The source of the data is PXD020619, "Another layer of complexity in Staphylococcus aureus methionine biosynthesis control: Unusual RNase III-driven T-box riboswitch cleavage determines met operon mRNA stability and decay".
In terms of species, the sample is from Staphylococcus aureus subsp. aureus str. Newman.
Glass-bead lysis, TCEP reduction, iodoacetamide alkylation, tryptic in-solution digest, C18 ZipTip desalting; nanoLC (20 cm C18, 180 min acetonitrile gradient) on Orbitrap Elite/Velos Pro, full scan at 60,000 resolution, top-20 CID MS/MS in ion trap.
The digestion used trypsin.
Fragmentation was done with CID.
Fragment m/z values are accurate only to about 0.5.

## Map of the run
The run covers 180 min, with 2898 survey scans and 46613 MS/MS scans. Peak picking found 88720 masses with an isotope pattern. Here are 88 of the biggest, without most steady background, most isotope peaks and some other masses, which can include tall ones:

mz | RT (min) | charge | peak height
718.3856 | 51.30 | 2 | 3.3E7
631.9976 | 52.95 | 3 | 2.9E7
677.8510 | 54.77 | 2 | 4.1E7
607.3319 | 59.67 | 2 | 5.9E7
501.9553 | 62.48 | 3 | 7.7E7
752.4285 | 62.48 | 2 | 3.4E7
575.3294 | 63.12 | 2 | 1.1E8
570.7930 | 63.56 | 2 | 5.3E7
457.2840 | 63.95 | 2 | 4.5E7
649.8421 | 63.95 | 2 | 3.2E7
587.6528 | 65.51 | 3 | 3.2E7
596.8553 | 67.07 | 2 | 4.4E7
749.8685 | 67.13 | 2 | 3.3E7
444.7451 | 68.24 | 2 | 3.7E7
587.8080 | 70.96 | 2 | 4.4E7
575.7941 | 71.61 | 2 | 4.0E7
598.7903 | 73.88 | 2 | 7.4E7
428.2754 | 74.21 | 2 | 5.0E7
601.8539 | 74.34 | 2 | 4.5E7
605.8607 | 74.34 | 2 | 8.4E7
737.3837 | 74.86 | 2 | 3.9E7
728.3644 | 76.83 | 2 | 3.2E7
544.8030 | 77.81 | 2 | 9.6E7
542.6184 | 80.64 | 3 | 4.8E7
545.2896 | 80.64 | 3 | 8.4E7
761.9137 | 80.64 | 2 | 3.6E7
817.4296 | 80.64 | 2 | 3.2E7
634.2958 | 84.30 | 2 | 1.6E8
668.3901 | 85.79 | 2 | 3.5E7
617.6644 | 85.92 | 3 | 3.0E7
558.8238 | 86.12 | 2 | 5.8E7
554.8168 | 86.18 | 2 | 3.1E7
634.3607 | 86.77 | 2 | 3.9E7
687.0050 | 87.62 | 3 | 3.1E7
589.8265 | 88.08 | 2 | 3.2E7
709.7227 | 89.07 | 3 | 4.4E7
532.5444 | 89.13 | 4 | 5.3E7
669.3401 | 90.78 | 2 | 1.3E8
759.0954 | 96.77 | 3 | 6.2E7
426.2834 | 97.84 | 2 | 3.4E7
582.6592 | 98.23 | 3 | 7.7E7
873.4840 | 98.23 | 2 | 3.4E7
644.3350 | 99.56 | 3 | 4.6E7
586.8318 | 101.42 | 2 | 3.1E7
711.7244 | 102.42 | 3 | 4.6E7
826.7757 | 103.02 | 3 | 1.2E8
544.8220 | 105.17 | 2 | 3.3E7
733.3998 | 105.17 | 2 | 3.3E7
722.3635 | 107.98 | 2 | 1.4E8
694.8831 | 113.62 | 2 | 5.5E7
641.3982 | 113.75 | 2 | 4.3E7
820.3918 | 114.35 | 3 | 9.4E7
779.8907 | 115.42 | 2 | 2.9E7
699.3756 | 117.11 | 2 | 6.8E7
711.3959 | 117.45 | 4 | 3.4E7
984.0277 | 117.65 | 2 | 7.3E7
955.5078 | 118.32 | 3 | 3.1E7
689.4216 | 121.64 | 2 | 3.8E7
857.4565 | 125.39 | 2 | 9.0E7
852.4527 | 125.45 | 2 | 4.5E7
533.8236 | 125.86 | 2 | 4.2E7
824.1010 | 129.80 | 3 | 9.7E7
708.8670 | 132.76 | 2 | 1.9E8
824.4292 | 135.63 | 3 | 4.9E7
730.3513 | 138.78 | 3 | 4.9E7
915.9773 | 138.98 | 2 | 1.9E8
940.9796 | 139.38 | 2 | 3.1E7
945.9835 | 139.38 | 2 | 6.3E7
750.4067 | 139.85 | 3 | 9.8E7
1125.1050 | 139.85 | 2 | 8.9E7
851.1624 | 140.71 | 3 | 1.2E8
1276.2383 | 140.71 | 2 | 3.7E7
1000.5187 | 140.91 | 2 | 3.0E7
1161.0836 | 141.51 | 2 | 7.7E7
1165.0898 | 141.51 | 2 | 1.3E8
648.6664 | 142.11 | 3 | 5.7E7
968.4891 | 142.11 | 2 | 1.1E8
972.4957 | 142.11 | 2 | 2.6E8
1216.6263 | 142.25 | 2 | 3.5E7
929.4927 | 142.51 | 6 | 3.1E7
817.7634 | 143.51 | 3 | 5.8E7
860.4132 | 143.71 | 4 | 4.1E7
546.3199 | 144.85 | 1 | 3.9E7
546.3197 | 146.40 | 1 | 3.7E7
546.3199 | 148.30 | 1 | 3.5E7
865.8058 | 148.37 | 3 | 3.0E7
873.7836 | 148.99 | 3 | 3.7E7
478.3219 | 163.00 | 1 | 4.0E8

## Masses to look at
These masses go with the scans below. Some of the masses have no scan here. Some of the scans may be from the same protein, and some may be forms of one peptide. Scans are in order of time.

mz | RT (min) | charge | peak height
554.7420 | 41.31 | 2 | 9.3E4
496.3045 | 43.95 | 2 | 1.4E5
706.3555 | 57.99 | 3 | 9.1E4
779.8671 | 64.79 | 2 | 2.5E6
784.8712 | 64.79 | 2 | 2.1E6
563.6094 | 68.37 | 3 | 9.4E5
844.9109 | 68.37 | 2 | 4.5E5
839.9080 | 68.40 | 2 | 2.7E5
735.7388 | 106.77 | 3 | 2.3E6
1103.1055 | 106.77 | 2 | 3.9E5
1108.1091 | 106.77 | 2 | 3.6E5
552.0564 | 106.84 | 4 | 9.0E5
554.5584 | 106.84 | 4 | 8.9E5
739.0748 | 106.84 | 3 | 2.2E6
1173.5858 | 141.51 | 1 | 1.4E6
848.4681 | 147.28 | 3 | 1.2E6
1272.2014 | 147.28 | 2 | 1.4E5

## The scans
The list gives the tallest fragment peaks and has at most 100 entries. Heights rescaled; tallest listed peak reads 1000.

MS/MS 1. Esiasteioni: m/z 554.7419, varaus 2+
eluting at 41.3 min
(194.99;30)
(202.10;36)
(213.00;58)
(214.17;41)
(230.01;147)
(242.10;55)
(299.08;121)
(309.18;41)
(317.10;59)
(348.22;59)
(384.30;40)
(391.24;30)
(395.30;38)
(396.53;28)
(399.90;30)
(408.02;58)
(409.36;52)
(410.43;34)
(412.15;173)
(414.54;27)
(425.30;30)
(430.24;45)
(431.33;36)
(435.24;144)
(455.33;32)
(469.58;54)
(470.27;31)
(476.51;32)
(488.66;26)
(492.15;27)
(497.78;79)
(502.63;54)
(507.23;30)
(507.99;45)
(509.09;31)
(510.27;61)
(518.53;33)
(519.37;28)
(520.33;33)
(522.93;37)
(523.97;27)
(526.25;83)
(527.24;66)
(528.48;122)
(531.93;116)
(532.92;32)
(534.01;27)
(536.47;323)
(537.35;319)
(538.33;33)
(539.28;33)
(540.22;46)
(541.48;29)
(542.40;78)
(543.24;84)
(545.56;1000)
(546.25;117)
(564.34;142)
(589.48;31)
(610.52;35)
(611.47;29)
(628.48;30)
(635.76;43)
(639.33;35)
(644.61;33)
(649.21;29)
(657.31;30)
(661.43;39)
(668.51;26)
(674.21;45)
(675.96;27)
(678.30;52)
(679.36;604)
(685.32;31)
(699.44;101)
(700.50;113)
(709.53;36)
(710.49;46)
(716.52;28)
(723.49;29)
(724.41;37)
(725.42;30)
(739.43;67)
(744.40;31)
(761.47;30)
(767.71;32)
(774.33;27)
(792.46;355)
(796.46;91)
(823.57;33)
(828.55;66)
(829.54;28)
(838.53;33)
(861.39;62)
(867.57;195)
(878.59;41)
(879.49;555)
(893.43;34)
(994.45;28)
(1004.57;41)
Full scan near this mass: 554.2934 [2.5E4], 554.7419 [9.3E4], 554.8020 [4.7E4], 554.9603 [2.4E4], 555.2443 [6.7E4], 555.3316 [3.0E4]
Assignments:
545.56,precursor-H2O 2+
679.36,y5
879.49,y7
792.46,y6
412.15,b4-H2O
230.01,b2
435.24,y3
564.34,y4
299.08,b3-H2O
348.22,y2
317.10,b3
430.24,b4
202.10,a2
744.40,b7-NH3
657.31,b6-NH3
994.45,y8
Sequence: NDSLDESYR(+10) (99%)
Source protein: Bifunctional purine biosynthesis protein PurH (purH, A6QFT1)

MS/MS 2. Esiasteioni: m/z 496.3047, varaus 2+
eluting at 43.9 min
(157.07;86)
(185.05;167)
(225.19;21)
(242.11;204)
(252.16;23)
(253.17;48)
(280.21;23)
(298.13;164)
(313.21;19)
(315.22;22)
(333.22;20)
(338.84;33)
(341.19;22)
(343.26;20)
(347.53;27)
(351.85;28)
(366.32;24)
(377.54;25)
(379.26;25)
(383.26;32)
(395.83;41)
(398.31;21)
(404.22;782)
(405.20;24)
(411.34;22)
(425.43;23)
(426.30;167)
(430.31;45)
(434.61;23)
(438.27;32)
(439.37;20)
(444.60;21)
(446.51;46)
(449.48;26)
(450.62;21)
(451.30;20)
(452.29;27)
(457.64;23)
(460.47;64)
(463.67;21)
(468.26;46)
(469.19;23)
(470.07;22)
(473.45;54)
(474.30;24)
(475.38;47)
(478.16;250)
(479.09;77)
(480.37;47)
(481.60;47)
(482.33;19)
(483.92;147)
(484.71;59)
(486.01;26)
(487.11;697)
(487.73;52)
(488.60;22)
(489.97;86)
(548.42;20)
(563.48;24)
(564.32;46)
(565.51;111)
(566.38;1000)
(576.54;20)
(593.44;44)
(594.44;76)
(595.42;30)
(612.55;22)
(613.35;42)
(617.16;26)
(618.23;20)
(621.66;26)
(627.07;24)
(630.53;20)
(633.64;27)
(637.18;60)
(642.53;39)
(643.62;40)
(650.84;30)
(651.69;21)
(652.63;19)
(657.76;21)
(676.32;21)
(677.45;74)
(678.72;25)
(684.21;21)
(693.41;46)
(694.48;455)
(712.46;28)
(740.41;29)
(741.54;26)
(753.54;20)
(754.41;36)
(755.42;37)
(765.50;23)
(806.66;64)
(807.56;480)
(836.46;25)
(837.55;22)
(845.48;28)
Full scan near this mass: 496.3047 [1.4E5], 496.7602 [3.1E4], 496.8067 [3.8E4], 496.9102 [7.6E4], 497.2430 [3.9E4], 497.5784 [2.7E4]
Assignments:
566.38,y6
404.22,y8 2+
487.11,precursor-H2O 2+
807.56,y8
694.48,y7
426.30,b4
185.05,b2
298.13,b3
157.07,a2
280.21,b3-H2O
398.31,a4
451.30,y5-H2O
Sequence: AIIQPGGSIK(+8) (99%)
Source protein: Bifunctional purine biosynthesis protein PurH (purH, A6QFT1)

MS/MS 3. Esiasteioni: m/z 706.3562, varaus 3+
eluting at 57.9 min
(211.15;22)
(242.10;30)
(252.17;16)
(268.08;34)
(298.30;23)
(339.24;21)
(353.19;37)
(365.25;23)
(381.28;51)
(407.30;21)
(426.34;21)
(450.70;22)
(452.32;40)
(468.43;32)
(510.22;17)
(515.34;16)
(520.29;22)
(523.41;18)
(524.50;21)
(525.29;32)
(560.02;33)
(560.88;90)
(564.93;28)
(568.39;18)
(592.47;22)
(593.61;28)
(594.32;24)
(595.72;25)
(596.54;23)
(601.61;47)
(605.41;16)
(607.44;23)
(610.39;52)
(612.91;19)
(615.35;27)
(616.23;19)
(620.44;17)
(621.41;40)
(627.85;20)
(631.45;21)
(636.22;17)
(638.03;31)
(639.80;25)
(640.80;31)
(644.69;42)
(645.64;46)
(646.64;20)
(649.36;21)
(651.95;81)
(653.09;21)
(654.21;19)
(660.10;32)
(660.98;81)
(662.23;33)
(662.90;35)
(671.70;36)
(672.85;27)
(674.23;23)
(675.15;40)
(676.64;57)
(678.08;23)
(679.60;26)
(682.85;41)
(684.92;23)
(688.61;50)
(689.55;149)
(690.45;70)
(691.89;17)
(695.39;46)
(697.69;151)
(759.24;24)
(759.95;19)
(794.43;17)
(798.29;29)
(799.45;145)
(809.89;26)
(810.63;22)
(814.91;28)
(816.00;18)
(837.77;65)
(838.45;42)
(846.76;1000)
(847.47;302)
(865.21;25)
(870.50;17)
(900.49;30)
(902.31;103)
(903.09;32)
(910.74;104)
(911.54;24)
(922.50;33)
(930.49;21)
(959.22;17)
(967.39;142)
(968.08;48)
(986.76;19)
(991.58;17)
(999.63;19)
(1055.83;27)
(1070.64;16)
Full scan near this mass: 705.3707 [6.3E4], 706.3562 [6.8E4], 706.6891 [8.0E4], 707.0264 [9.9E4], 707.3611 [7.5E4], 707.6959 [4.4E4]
Against scan 2, this peptide measures about 1125.45 Da heavier. The peaks in common include that scan's b3 and b4. Shifted by that mass, divided by the ion's charge: that scan's y8 2+ to 967.39 (y18 2+ here).
Assignments:
846.76,y16 2+
697.69,y12 2+ or b14-NH3 2+
967.39,y18 2+
910.74,y17 2+
594.32,y5
298.30,b3
426.34,b4
Sequence: AIIQPGGSIKDQDSIDM(ox)ANK (90%)
Source protein: Bifunctional purine biosynthesis protein PurH (purH, A6QFT1)

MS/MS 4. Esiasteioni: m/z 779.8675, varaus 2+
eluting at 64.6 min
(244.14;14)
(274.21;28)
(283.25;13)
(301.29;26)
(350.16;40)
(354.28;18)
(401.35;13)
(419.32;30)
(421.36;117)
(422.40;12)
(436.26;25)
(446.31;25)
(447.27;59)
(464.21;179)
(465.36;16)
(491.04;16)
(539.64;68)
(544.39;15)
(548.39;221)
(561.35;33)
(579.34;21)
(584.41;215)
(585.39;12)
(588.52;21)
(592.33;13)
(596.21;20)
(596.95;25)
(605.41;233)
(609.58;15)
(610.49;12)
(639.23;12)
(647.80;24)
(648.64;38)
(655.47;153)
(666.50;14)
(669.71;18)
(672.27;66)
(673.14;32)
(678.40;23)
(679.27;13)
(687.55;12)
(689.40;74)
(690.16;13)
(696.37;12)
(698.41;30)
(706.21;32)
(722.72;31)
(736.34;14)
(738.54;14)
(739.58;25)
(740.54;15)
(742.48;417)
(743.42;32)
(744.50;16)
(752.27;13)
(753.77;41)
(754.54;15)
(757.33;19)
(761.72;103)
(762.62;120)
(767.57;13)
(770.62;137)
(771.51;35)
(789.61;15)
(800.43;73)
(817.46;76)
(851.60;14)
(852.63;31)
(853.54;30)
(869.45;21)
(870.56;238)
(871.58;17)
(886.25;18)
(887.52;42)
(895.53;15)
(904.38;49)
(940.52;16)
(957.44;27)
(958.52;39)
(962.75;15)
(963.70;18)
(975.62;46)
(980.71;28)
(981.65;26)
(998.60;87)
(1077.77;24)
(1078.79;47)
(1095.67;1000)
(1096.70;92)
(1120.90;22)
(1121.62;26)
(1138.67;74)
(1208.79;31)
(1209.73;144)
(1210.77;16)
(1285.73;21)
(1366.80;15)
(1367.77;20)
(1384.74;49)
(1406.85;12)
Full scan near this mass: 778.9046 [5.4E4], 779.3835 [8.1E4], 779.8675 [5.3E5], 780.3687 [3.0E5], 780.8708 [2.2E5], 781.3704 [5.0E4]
Assignments:
1095.67,y9
742.48,y6
870.56,y7
605.41,y10 2+
548.39,y9 2+
584.41,y4
464.21,b4
655.47,y5
1209.73,y10
770.62,precursor-H2O 2+
421.36,y3
1096.70,y9 M+1
998.60,y8
817.46,b7
689.40,b6
1138.67,b10
800.43,b7-NH3
672.27,b6-NH3
447.27,b4-NH3
904.38,b8
1384.74,b12
975.62,b9
887.52,b8-NH3
350.16,b3
958.52,b9-NH3
561.35,b5
743.42,y6 M+1
673.14,b6-NH3 M+1
852.63,y7-H2O
698.41,y12 2+
274.21,y2
957.44,b9-H2O
1121.62,b10-NH3
436.26,a4
446.31,b4-H2O
1285.73,b11
1367.77,b12-NH3
871.58,y7 M+1
465.36,b4 M+1
1210.77,y10 M+1
585.39,y4 M+1
422.40,y3 M+1
Sequence: YGENPQQSAYFVR (99%)
Source protein: Bifunctional purine biosynthesis protein PurH (purH, A6QFT1)

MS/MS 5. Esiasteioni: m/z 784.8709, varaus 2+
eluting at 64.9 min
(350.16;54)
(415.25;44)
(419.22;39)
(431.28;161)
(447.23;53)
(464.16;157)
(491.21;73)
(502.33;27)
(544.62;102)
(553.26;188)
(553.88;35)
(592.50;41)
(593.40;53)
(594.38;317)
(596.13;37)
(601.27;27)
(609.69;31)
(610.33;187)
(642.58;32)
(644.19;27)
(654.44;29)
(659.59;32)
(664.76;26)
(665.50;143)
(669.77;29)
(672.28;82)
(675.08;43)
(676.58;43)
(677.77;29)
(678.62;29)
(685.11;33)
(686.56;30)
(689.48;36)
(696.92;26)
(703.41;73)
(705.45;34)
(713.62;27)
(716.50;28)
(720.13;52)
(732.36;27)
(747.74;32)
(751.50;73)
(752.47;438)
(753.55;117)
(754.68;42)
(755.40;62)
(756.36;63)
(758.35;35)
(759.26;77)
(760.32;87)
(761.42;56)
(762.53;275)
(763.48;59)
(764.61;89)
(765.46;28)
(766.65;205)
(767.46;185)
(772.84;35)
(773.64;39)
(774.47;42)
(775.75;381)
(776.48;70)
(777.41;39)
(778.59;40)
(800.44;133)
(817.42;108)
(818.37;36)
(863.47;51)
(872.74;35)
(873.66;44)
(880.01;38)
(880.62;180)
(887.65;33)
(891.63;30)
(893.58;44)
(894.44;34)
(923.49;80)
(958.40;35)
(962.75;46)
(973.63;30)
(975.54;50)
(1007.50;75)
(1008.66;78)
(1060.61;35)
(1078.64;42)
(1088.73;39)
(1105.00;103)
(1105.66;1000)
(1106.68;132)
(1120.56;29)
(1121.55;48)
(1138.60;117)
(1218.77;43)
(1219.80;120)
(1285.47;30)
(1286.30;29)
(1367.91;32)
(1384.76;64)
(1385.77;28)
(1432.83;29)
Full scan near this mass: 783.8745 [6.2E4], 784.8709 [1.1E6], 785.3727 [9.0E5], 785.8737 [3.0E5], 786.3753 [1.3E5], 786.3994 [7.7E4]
Relative to scan 4, the neutral mass is about 10.01 Da heavier. Recurring here: scan 4's b3, b4, b6, b7, b9, b10 and b12. Moved by the same mass: scan 4's y3 to 431.28, y4 to 594.38, y5 to 665.50, y6 to 752.47, y7 to 880.62.
Assignments:
1105.66,y9
752.47,y6
775.75,precursor-H2O 2+
594.38,y4
553.26,y9 2+
610.33,y10 2+
880.62,y7
431.28,y3
464.16,b4
665.50,y5
800.44,b7-NH3
1106.68,y9 M+1
1219.80,y10
753.55,y6 M+1
1138.60,b10
817.42,b7
672.28,b6-NH3
1008.66,y8
1384.76,b12
350.16,b3
447.23,b4-NH3
863.47,y7-NH3
975.54,b9
1121.55,b10-NH3
689.48,b6
818.37,b7 M+1
958.40,b9-NH3
1120.56,b10-H2O
1385.77,b12 M+1
Sequence: YGENPQQSAYFVR(+10) (99%)
Source protein: Bifunctional purine biosynthesis protein PurH (purH, A6QFT1)

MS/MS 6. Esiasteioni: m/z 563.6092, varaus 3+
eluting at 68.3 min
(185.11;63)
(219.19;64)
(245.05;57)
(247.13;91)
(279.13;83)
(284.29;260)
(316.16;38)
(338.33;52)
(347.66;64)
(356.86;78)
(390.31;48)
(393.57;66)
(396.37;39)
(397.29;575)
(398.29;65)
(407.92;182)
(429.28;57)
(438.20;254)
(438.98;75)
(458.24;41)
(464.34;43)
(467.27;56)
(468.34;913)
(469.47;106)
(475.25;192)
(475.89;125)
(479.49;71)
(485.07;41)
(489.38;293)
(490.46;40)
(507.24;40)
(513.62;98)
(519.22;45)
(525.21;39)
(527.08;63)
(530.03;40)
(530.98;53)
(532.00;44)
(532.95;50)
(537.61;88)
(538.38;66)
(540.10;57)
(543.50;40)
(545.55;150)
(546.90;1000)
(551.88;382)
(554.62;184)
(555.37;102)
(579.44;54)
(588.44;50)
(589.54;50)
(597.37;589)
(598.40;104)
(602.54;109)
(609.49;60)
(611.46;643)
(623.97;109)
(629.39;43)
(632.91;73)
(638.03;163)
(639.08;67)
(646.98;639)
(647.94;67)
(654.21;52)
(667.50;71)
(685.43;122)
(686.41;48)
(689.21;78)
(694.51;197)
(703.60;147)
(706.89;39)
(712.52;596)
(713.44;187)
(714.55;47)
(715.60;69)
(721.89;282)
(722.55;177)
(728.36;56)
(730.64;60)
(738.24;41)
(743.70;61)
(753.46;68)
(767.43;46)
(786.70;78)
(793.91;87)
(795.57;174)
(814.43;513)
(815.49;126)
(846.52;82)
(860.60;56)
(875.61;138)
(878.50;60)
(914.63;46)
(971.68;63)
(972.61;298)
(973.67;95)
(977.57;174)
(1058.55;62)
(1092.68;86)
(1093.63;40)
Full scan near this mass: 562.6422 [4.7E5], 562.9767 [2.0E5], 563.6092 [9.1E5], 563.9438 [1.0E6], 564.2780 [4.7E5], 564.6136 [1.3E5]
Assignments:
546.90,b9 2+
468.34,y4
611.46,b10 2+
646.98,b11 2+
712.52,y6
597.37,y5
397.29,y3
814.43,b7
489.38,b8 2+
721.89,y12 2+
284.29,y2
438.20,y7 2+
694.51,b12-H2O 2+ or y6-H2O
713.44,y6 M+1
407.92,b7 2+
795.57,y13 2+
977.57,b8
638.03,b11-H2O 2+
703.60,b12 2+
875.61,y7
815.49,b7 M+1
685.43,b6
602.54,b10-H2O 2+
469.47,y4 M+1
598.40,y5 M+1
247.13,b2
398.29,y3 M+1
219.19,a2
185.11,y1
579.44,y5-H2O
686.41,b6 M+1
Sequence: VFEHTAEYDEAIVR(+10) (99%)
Source protein: Bifunctional purine biosynthesis protein PurH (purH, A6QFT1)

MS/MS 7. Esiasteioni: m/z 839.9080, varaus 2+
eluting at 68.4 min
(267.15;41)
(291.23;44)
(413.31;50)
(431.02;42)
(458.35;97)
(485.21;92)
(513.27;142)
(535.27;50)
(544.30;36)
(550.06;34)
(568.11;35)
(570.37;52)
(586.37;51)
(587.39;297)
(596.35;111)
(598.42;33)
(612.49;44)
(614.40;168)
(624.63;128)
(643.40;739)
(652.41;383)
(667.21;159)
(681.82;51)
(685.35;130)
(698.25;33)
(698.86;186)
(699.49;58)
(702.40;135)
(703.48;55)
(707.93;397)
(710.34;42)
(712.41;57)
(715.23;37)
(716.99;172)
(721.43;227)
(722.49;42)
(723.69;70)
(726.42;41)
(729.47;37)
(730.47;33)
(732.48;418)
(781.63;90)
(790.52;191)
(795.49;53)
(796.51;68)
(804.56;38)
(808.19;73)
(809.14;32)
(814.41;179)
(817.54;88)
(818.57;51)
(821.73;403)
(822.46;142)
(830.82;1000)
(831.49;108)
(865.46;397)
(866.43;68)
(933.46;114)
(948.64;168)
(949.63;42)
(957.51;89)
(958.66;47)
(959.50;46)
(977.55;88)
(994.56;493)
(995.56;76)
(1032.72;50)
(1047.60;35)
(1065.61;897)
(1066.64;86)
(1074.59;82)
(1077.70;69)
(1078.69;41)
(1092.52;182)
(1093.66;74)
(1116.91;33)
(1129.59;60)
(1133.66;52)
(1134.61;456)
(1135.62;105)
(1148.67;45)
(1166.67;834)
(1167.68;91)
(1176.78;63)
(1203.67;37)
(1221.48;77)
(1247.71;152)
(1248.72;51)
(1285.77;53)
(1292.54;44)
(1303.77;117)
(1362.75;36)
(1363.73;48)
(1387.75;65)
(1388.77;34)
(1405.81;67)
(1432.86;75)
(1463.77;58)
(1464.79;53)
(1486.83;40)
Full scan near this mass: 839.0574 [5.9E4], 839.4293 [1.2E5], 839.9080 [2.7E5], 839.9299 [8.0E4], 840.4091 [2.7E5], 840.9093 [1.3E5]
Compared with scan 6, the neutral mass is about 10.00 Da lighter. The peaks in common include that scan's b6 and b7. Moved by the same mass, divided by the ion's charge: scan 6's y4 to 458.35, y5 to 587.39, y6 to 702.40, y7 to 865.46, y12 2+ to 716.99.
Assignments:
830.82,precursor-H2O 2+
1065.61,y9
1166.67,y10
643.40,y11-H2O 2+
994.56,y8
707.93,y12-H2O 2+
865.46,y7
652.41,y11 2+
587.39,y5
790.52,y13 2+
1092.52,b9
814.41,b7
716.99,y12 2+
614.40,b5
513.27,b4
702.40,y6
685.35,b6
1303.77,y11
596.35,b5-H2O
458.35,y4
485.21,a4
1167.68,y10 M+1
781.63,y13-H2O 2+
977.55,b8 or y8-NH3
1066.64,y9 M+1
1074.59,b9-H2O
1221.48,b10
995.56,y8 M+1
1432.86,y12
1093.66,b9 M+1
866.43,y7 M+1
1405.81,b12
1387.75,b12-H2O
703.48,y6 M+1
570.37,y5-NH3
586.37,a5
1148.67,y10-H2O
1292.54,b11
1047.60,y9-H2O
1388.77,b12-H2O M+1
Sequence: VFEHTAEYDEAIVR (99%)
Source protein: Bifunctional purine biosynthesis protein PurH (purH, A6QFT1)

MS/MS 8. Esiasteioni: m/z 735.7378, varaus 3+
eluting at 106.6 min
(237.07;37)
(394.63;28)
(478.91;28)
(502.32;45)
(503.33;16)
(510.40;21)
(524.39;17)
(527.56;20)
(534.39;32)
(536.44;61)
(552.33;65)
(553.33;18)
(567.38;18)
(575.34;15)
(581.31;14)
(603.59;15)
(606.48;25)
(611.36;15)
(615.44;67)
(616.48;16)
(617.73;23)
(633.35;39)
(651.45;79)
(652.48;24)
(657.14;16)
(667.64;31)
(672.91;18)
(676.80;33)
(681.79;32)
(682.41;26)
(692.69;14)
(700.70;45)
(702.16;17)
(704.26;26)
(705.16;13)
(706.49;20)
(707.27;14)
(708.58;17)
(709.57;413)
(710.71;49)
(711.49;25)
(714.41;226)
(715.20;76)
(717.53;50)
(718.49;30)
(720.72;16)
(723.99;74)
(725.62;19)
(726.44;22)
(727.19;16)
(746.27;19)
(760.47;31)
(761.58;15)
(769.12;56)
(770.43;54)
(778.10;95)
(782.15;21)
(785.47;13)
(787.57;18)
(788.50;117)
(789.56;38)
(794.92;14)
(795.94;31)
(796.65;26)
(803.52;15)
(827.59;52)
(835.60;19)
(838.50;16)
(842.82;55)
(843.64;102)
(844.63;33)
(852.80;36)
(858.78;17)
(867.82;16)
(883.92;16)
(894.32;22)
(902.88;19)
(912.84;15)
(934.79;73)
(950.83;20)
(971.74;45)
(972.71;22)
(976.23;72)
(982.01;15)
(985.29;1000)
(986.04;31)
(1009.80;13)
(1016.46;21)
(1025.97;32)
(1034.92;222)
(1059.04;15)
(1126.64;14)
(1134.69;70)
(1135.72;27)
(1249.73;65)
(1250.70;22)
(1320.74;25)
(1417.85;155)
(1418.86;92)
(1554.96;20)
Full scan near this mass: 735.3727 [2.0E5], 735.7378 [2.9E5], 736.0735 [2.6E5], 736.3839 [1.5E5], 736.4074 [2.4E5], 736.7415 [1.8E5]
Assignments:
985.29,y17 2+
709.57,y12 2+
714.41,y6
1034.92,y18 2+
1417.85,y12
788.50,b7
843.64,y7
778.10,y13 2+
1418.86,y12 M+1
651.45,b6
934.79,y16 2+
1134.69,y9
615.44,y5
1249.73,y10
552.33,b5
536.44,b10 2+
770.43,b7-H2O
827.59,y14 2+
502.32,y4
971.74,y8
789.56,b7 M+1
237.07,b2
844.63,y7 M+1
534.39,b5-H2O
795.94,b14 2+
760.47,a7
478.91,b9 2+
1135.72,y9 M+1
1320.74,y11
652.48,b6 M+1
972.71,y8 M+1
1250.70,y10 M+1
1554.96,y13
553.33,b5 M+1
616.48,y5 M+1
503.33,y4 M+1
Sequence: HVTTIVHPADYQEVLTLLR (99%)
Source protein: Bifunctional purine biosynthesis protein PurH (purH, A6QFT1)

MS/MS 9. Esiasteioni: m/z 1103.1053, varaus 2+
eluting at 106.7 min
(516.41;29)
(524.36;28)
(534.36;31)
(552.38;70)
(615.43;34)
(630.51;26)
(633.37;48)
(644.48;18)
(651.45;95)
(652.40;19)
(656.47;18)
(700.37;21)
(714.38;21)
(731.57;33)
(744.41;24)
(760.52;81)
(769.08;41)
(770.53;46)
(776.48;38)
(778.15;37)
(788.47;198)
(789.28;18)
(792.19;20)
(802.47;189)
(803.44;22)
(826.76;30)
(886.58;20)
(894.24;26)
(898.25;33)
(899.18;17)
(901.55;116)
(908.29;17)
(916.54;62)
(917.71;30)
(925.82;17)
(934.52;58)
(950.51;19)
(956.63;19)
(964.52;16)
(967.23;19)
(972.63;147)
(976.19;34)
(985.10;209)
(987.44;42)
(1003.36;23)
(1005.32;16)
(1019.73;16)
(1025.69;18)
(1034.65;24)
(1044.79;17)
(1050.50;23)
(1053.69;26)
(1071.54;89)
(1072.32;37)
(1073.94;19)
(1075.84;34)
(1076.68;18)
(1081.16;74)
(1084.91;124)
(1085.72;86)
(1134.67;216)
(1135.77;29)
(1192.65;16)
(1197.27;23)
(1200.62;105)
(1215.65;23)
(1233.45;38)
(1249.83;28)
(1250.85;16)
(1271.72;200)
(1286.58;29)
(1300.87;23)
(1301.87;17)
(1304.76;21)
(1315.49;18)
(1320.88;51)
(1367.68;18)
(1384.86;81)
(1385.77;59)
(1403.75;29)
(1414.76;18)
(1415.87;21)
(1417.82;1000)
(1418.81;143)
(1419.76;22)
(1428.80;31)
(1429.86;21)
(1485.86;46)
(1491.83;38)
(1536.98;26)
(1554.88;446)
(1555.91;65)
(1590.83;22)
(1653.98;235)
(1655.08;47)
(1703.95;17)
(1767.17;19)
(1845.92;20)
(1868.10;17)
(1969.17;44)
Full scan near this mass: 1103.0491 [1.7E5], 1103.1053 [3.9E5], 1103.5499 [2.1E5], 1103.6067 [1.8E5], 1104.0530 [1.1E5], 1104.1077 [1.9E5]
Same neutral mass as scan 8, at another charge and at about the same time. Shared peaks include that scan's y9, y10, y11, y12, y13, y13 2+, y17 2+ and y18 2+.
Assignments:
1417.82,y12
1554.88,y13
1653.98,y14
1134.67,y9
985.10,y17 2+
788.47,b7
1418.81,y12 M+1
651.45,b6
1071.54,b10
760.52,a7
552.38,b5
1555.91,y13 M+1
1320.88,y11
633.37,b6-H2O
1655.08,y14 M+1
770.53,b7-H2O
1969.17,y17
1491.83,b13
778.15,y13 2+
615.43,y5
534.36,b5-H2O
1135.77,y9 M+1
524.36,a5
1249.83,y10
1053.69,b10-H2O
1034.65,y18 2+
1590.83,b14
652.40,b6 M+1
789.28,b7 M+1
1703.95,b15
1250.85,y10 M+1
Sequence: HVTTIVHPADYQEVLTLLR (99%)
Source protein: Bifunctional purine biosynthesis protein PurH (purH, A6QFT1)

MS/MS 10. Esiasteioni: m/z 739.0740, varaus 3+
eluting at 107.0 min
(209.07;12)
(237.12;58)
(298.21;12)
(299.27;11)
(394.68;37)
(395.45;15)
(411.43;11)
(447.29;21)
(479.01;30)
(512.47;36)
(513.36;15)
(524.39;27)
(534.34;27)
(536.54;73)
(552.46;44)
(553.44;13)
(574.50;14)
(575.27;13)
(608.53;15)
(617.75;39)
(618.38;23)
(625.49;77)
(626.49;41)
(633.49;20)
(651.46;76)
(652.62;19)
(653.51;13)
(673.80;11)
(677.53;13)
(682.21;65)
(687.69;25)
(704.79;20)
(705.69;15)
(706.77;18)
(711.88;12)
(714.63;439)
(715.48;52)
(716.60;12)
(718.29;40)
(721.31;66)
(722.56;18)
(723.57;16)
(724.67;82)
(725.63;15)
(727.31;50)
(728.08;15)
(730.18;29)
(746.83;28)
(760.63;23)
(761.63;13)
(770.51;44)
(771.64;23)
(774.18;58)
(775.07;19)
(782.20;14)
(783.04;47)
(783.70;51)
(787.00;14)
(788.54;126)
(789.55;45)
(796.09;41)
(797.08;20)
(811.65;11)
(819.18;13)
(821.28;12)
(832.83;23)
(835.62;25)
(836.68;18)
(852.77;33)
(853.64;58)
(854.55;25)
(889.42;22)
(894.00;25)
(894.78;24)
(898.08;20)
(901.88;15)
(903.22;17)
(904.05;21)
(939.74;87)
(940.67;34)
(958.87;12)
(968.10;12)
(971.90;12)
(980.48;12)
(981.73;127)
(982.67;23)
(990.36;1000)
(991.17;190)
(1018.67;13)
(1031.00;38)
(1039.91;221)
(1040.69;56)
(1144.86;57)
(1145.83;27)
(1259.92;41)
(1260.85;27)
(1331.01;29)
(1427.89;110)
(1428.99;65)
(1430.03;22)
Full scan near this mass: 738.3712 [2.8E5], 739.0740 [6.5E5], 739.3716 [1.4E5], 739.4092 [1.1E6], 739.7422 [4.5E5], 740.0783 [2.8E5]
Compared with scan 9, this peptide measures about 10.00 Da heavier. The peaks in common include scan 9's b5, b6 and b7. Shifted by that mass, divided by the ion's charge: that scan's y5 to 625.49, y9 to 1144.86, y10 to 1259.92, y12 to 1427.89, y13 2+ to 783.04.
Assignments:
990.36,y17 2+
714.63,y12 2+
1039.91,y18 2+
981.73,y8
788.54,b7
1427.89,y12
939.74,y16 2+
724.67,y6
625.49,y5
651.46,b6
536.54,b10 2+
1428.99,y12 M+1
853.64,y7
237.12,b2
1144.86,y9
783.04,y13 2+
789.55,b7 M+1
552.46,b5
770.51,b7-H2O
1259.92,y10
796.09,b14 2+
626.49,y5 M+1
512.47,y4
852.77,b15 2+
479.01,b9 2+
1260.85,y10 M+1
1145.83,y9 M+1
524.39,a5
534.34,b5-H2O
854.55,y7 M+1
835.62,y7-H2O
771.64,b7-H2O M+1
982.67,y8 M+1
652.62,b6 M+1
513.36,y4 M+1
725.63,y6 M+1
553.44,b5 M+1
Sequence: HVTTIVHPADYQEVLTLLR(+10) (99%)
Source protein: Bifunctional purine biosynthesis protein PurH (purH, A6QFT1)

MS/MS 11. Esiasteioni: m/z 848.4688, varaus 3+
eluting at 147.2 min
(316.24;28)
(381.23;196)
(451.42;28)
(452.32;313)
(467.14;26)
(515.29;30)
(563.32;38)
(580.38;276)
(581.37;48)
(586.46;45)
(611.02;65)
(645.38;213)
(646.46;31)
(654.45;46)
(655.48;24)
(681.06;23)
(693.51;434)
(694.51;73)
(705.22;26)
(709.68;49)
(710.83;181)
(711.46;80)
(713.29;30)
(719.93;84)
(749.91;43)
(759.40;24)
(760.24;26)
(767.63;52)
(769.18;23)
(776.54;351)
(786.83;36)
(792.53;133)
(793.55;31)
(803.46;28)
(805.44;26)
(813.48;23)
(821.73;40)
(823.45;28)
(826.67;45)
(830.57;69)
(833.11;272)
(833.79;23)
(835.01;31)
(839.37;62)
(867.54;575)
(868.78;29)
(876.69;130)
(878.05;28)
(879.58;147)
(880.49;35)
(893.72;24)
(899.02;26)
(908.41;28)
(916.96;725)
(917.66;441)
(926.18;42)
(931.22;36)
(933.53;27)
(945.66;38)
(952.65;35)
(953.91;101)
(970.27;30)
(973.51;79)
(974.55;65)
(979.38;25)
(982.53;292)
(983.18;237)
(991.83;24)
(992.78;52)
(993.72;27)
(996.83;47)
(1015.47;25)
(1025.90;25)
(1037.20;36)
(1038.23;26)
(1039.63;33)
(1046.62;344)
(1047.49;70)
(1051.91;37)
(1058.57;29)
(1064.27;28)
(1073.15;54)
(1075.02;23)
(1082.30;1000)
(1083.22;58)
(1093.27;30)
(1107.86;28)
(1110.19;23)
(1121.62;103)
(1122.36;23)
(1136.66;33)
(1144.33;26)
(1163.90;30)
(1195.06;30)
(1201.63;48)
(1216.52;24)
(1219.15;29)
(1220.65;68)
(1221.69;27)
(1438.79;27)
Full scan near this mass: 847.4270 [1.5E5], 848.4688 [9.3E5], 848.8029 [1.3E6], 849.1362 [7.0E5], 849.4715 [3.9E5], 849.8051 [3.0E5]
Assignments:
916.96,y17 2+
693.51,b7-H2O
776.54,y14 2+
982.53,b19-H2O 2+
580.38,b6-H2O
833.11,y15 2+
879.58,b9
711.46,b7
1220.65,y11
880.49,b9 M+1
1221.69,y11 M+1
Sequence: DGLKALLPAITETFDGIILANTTR (90%)
Source protein: Dihydroorotate dehydrogenase (quinone) (pyrD, A0A0H3KAP8)

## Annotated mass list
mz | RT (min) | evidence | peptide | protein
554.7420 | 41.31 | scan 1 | NDSLDESYR(+10) | purH
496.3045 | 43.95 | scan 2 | AIIQPGGSIK(+8) | purH
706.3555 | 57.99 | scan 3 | AIIQPGGSIKDQDSIDM(ox)ANK | purH
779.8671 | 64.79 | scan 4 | YGENPQQSAYFVR | purH
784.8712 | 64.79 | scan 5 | YGENPQQSAYFVR(+10) | purH
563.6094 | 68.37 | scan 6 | VFEHTAEYDEAIVR(+10) | purH
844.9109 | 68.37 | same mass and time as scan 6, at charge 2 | VFEHTAEYDEAIVR(+10) | purH
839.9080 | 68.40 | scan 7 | VFEHTAEYDEAIVR | purH
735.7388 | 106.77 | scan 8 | HVTTIVHPADYQEVLTLLR | purH
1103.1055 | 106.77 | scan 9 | HVTTIVHPADYQEVLTLLR | purH
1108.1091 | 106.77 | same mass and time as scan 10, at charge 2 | HVTTIVHPADYQEVLTLLR(+10) | purH
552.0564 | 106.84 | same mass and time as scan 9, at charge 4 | HVTTIVHPADYQEVLTLLR | purH
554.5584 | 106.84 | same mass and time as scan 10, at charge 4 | HVTTIVHPADYQEVLTLLR(+10) | purH
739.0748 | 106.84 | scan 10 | HVTTIVHPADYQEVLTLLR(+10) | purH
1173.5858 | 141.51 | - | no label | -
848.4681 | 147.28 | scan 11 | DGLKALLPAITETFDGIILANTTR | pyrD
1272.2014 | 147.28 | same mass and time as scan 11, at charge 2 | DGLKALLPAITETFDGIILANTTR | pyrD

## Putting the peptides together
- Scans 1, 2, 3, 4, 5, 6, 7, 8, 9 and 10: 6 peptides of Bifunctional purine biosynthesis protein PurH (purH, A6QFT1). These scans cover residues 139-166, 173-186, 197-209 and 458-477 of its 492 residues.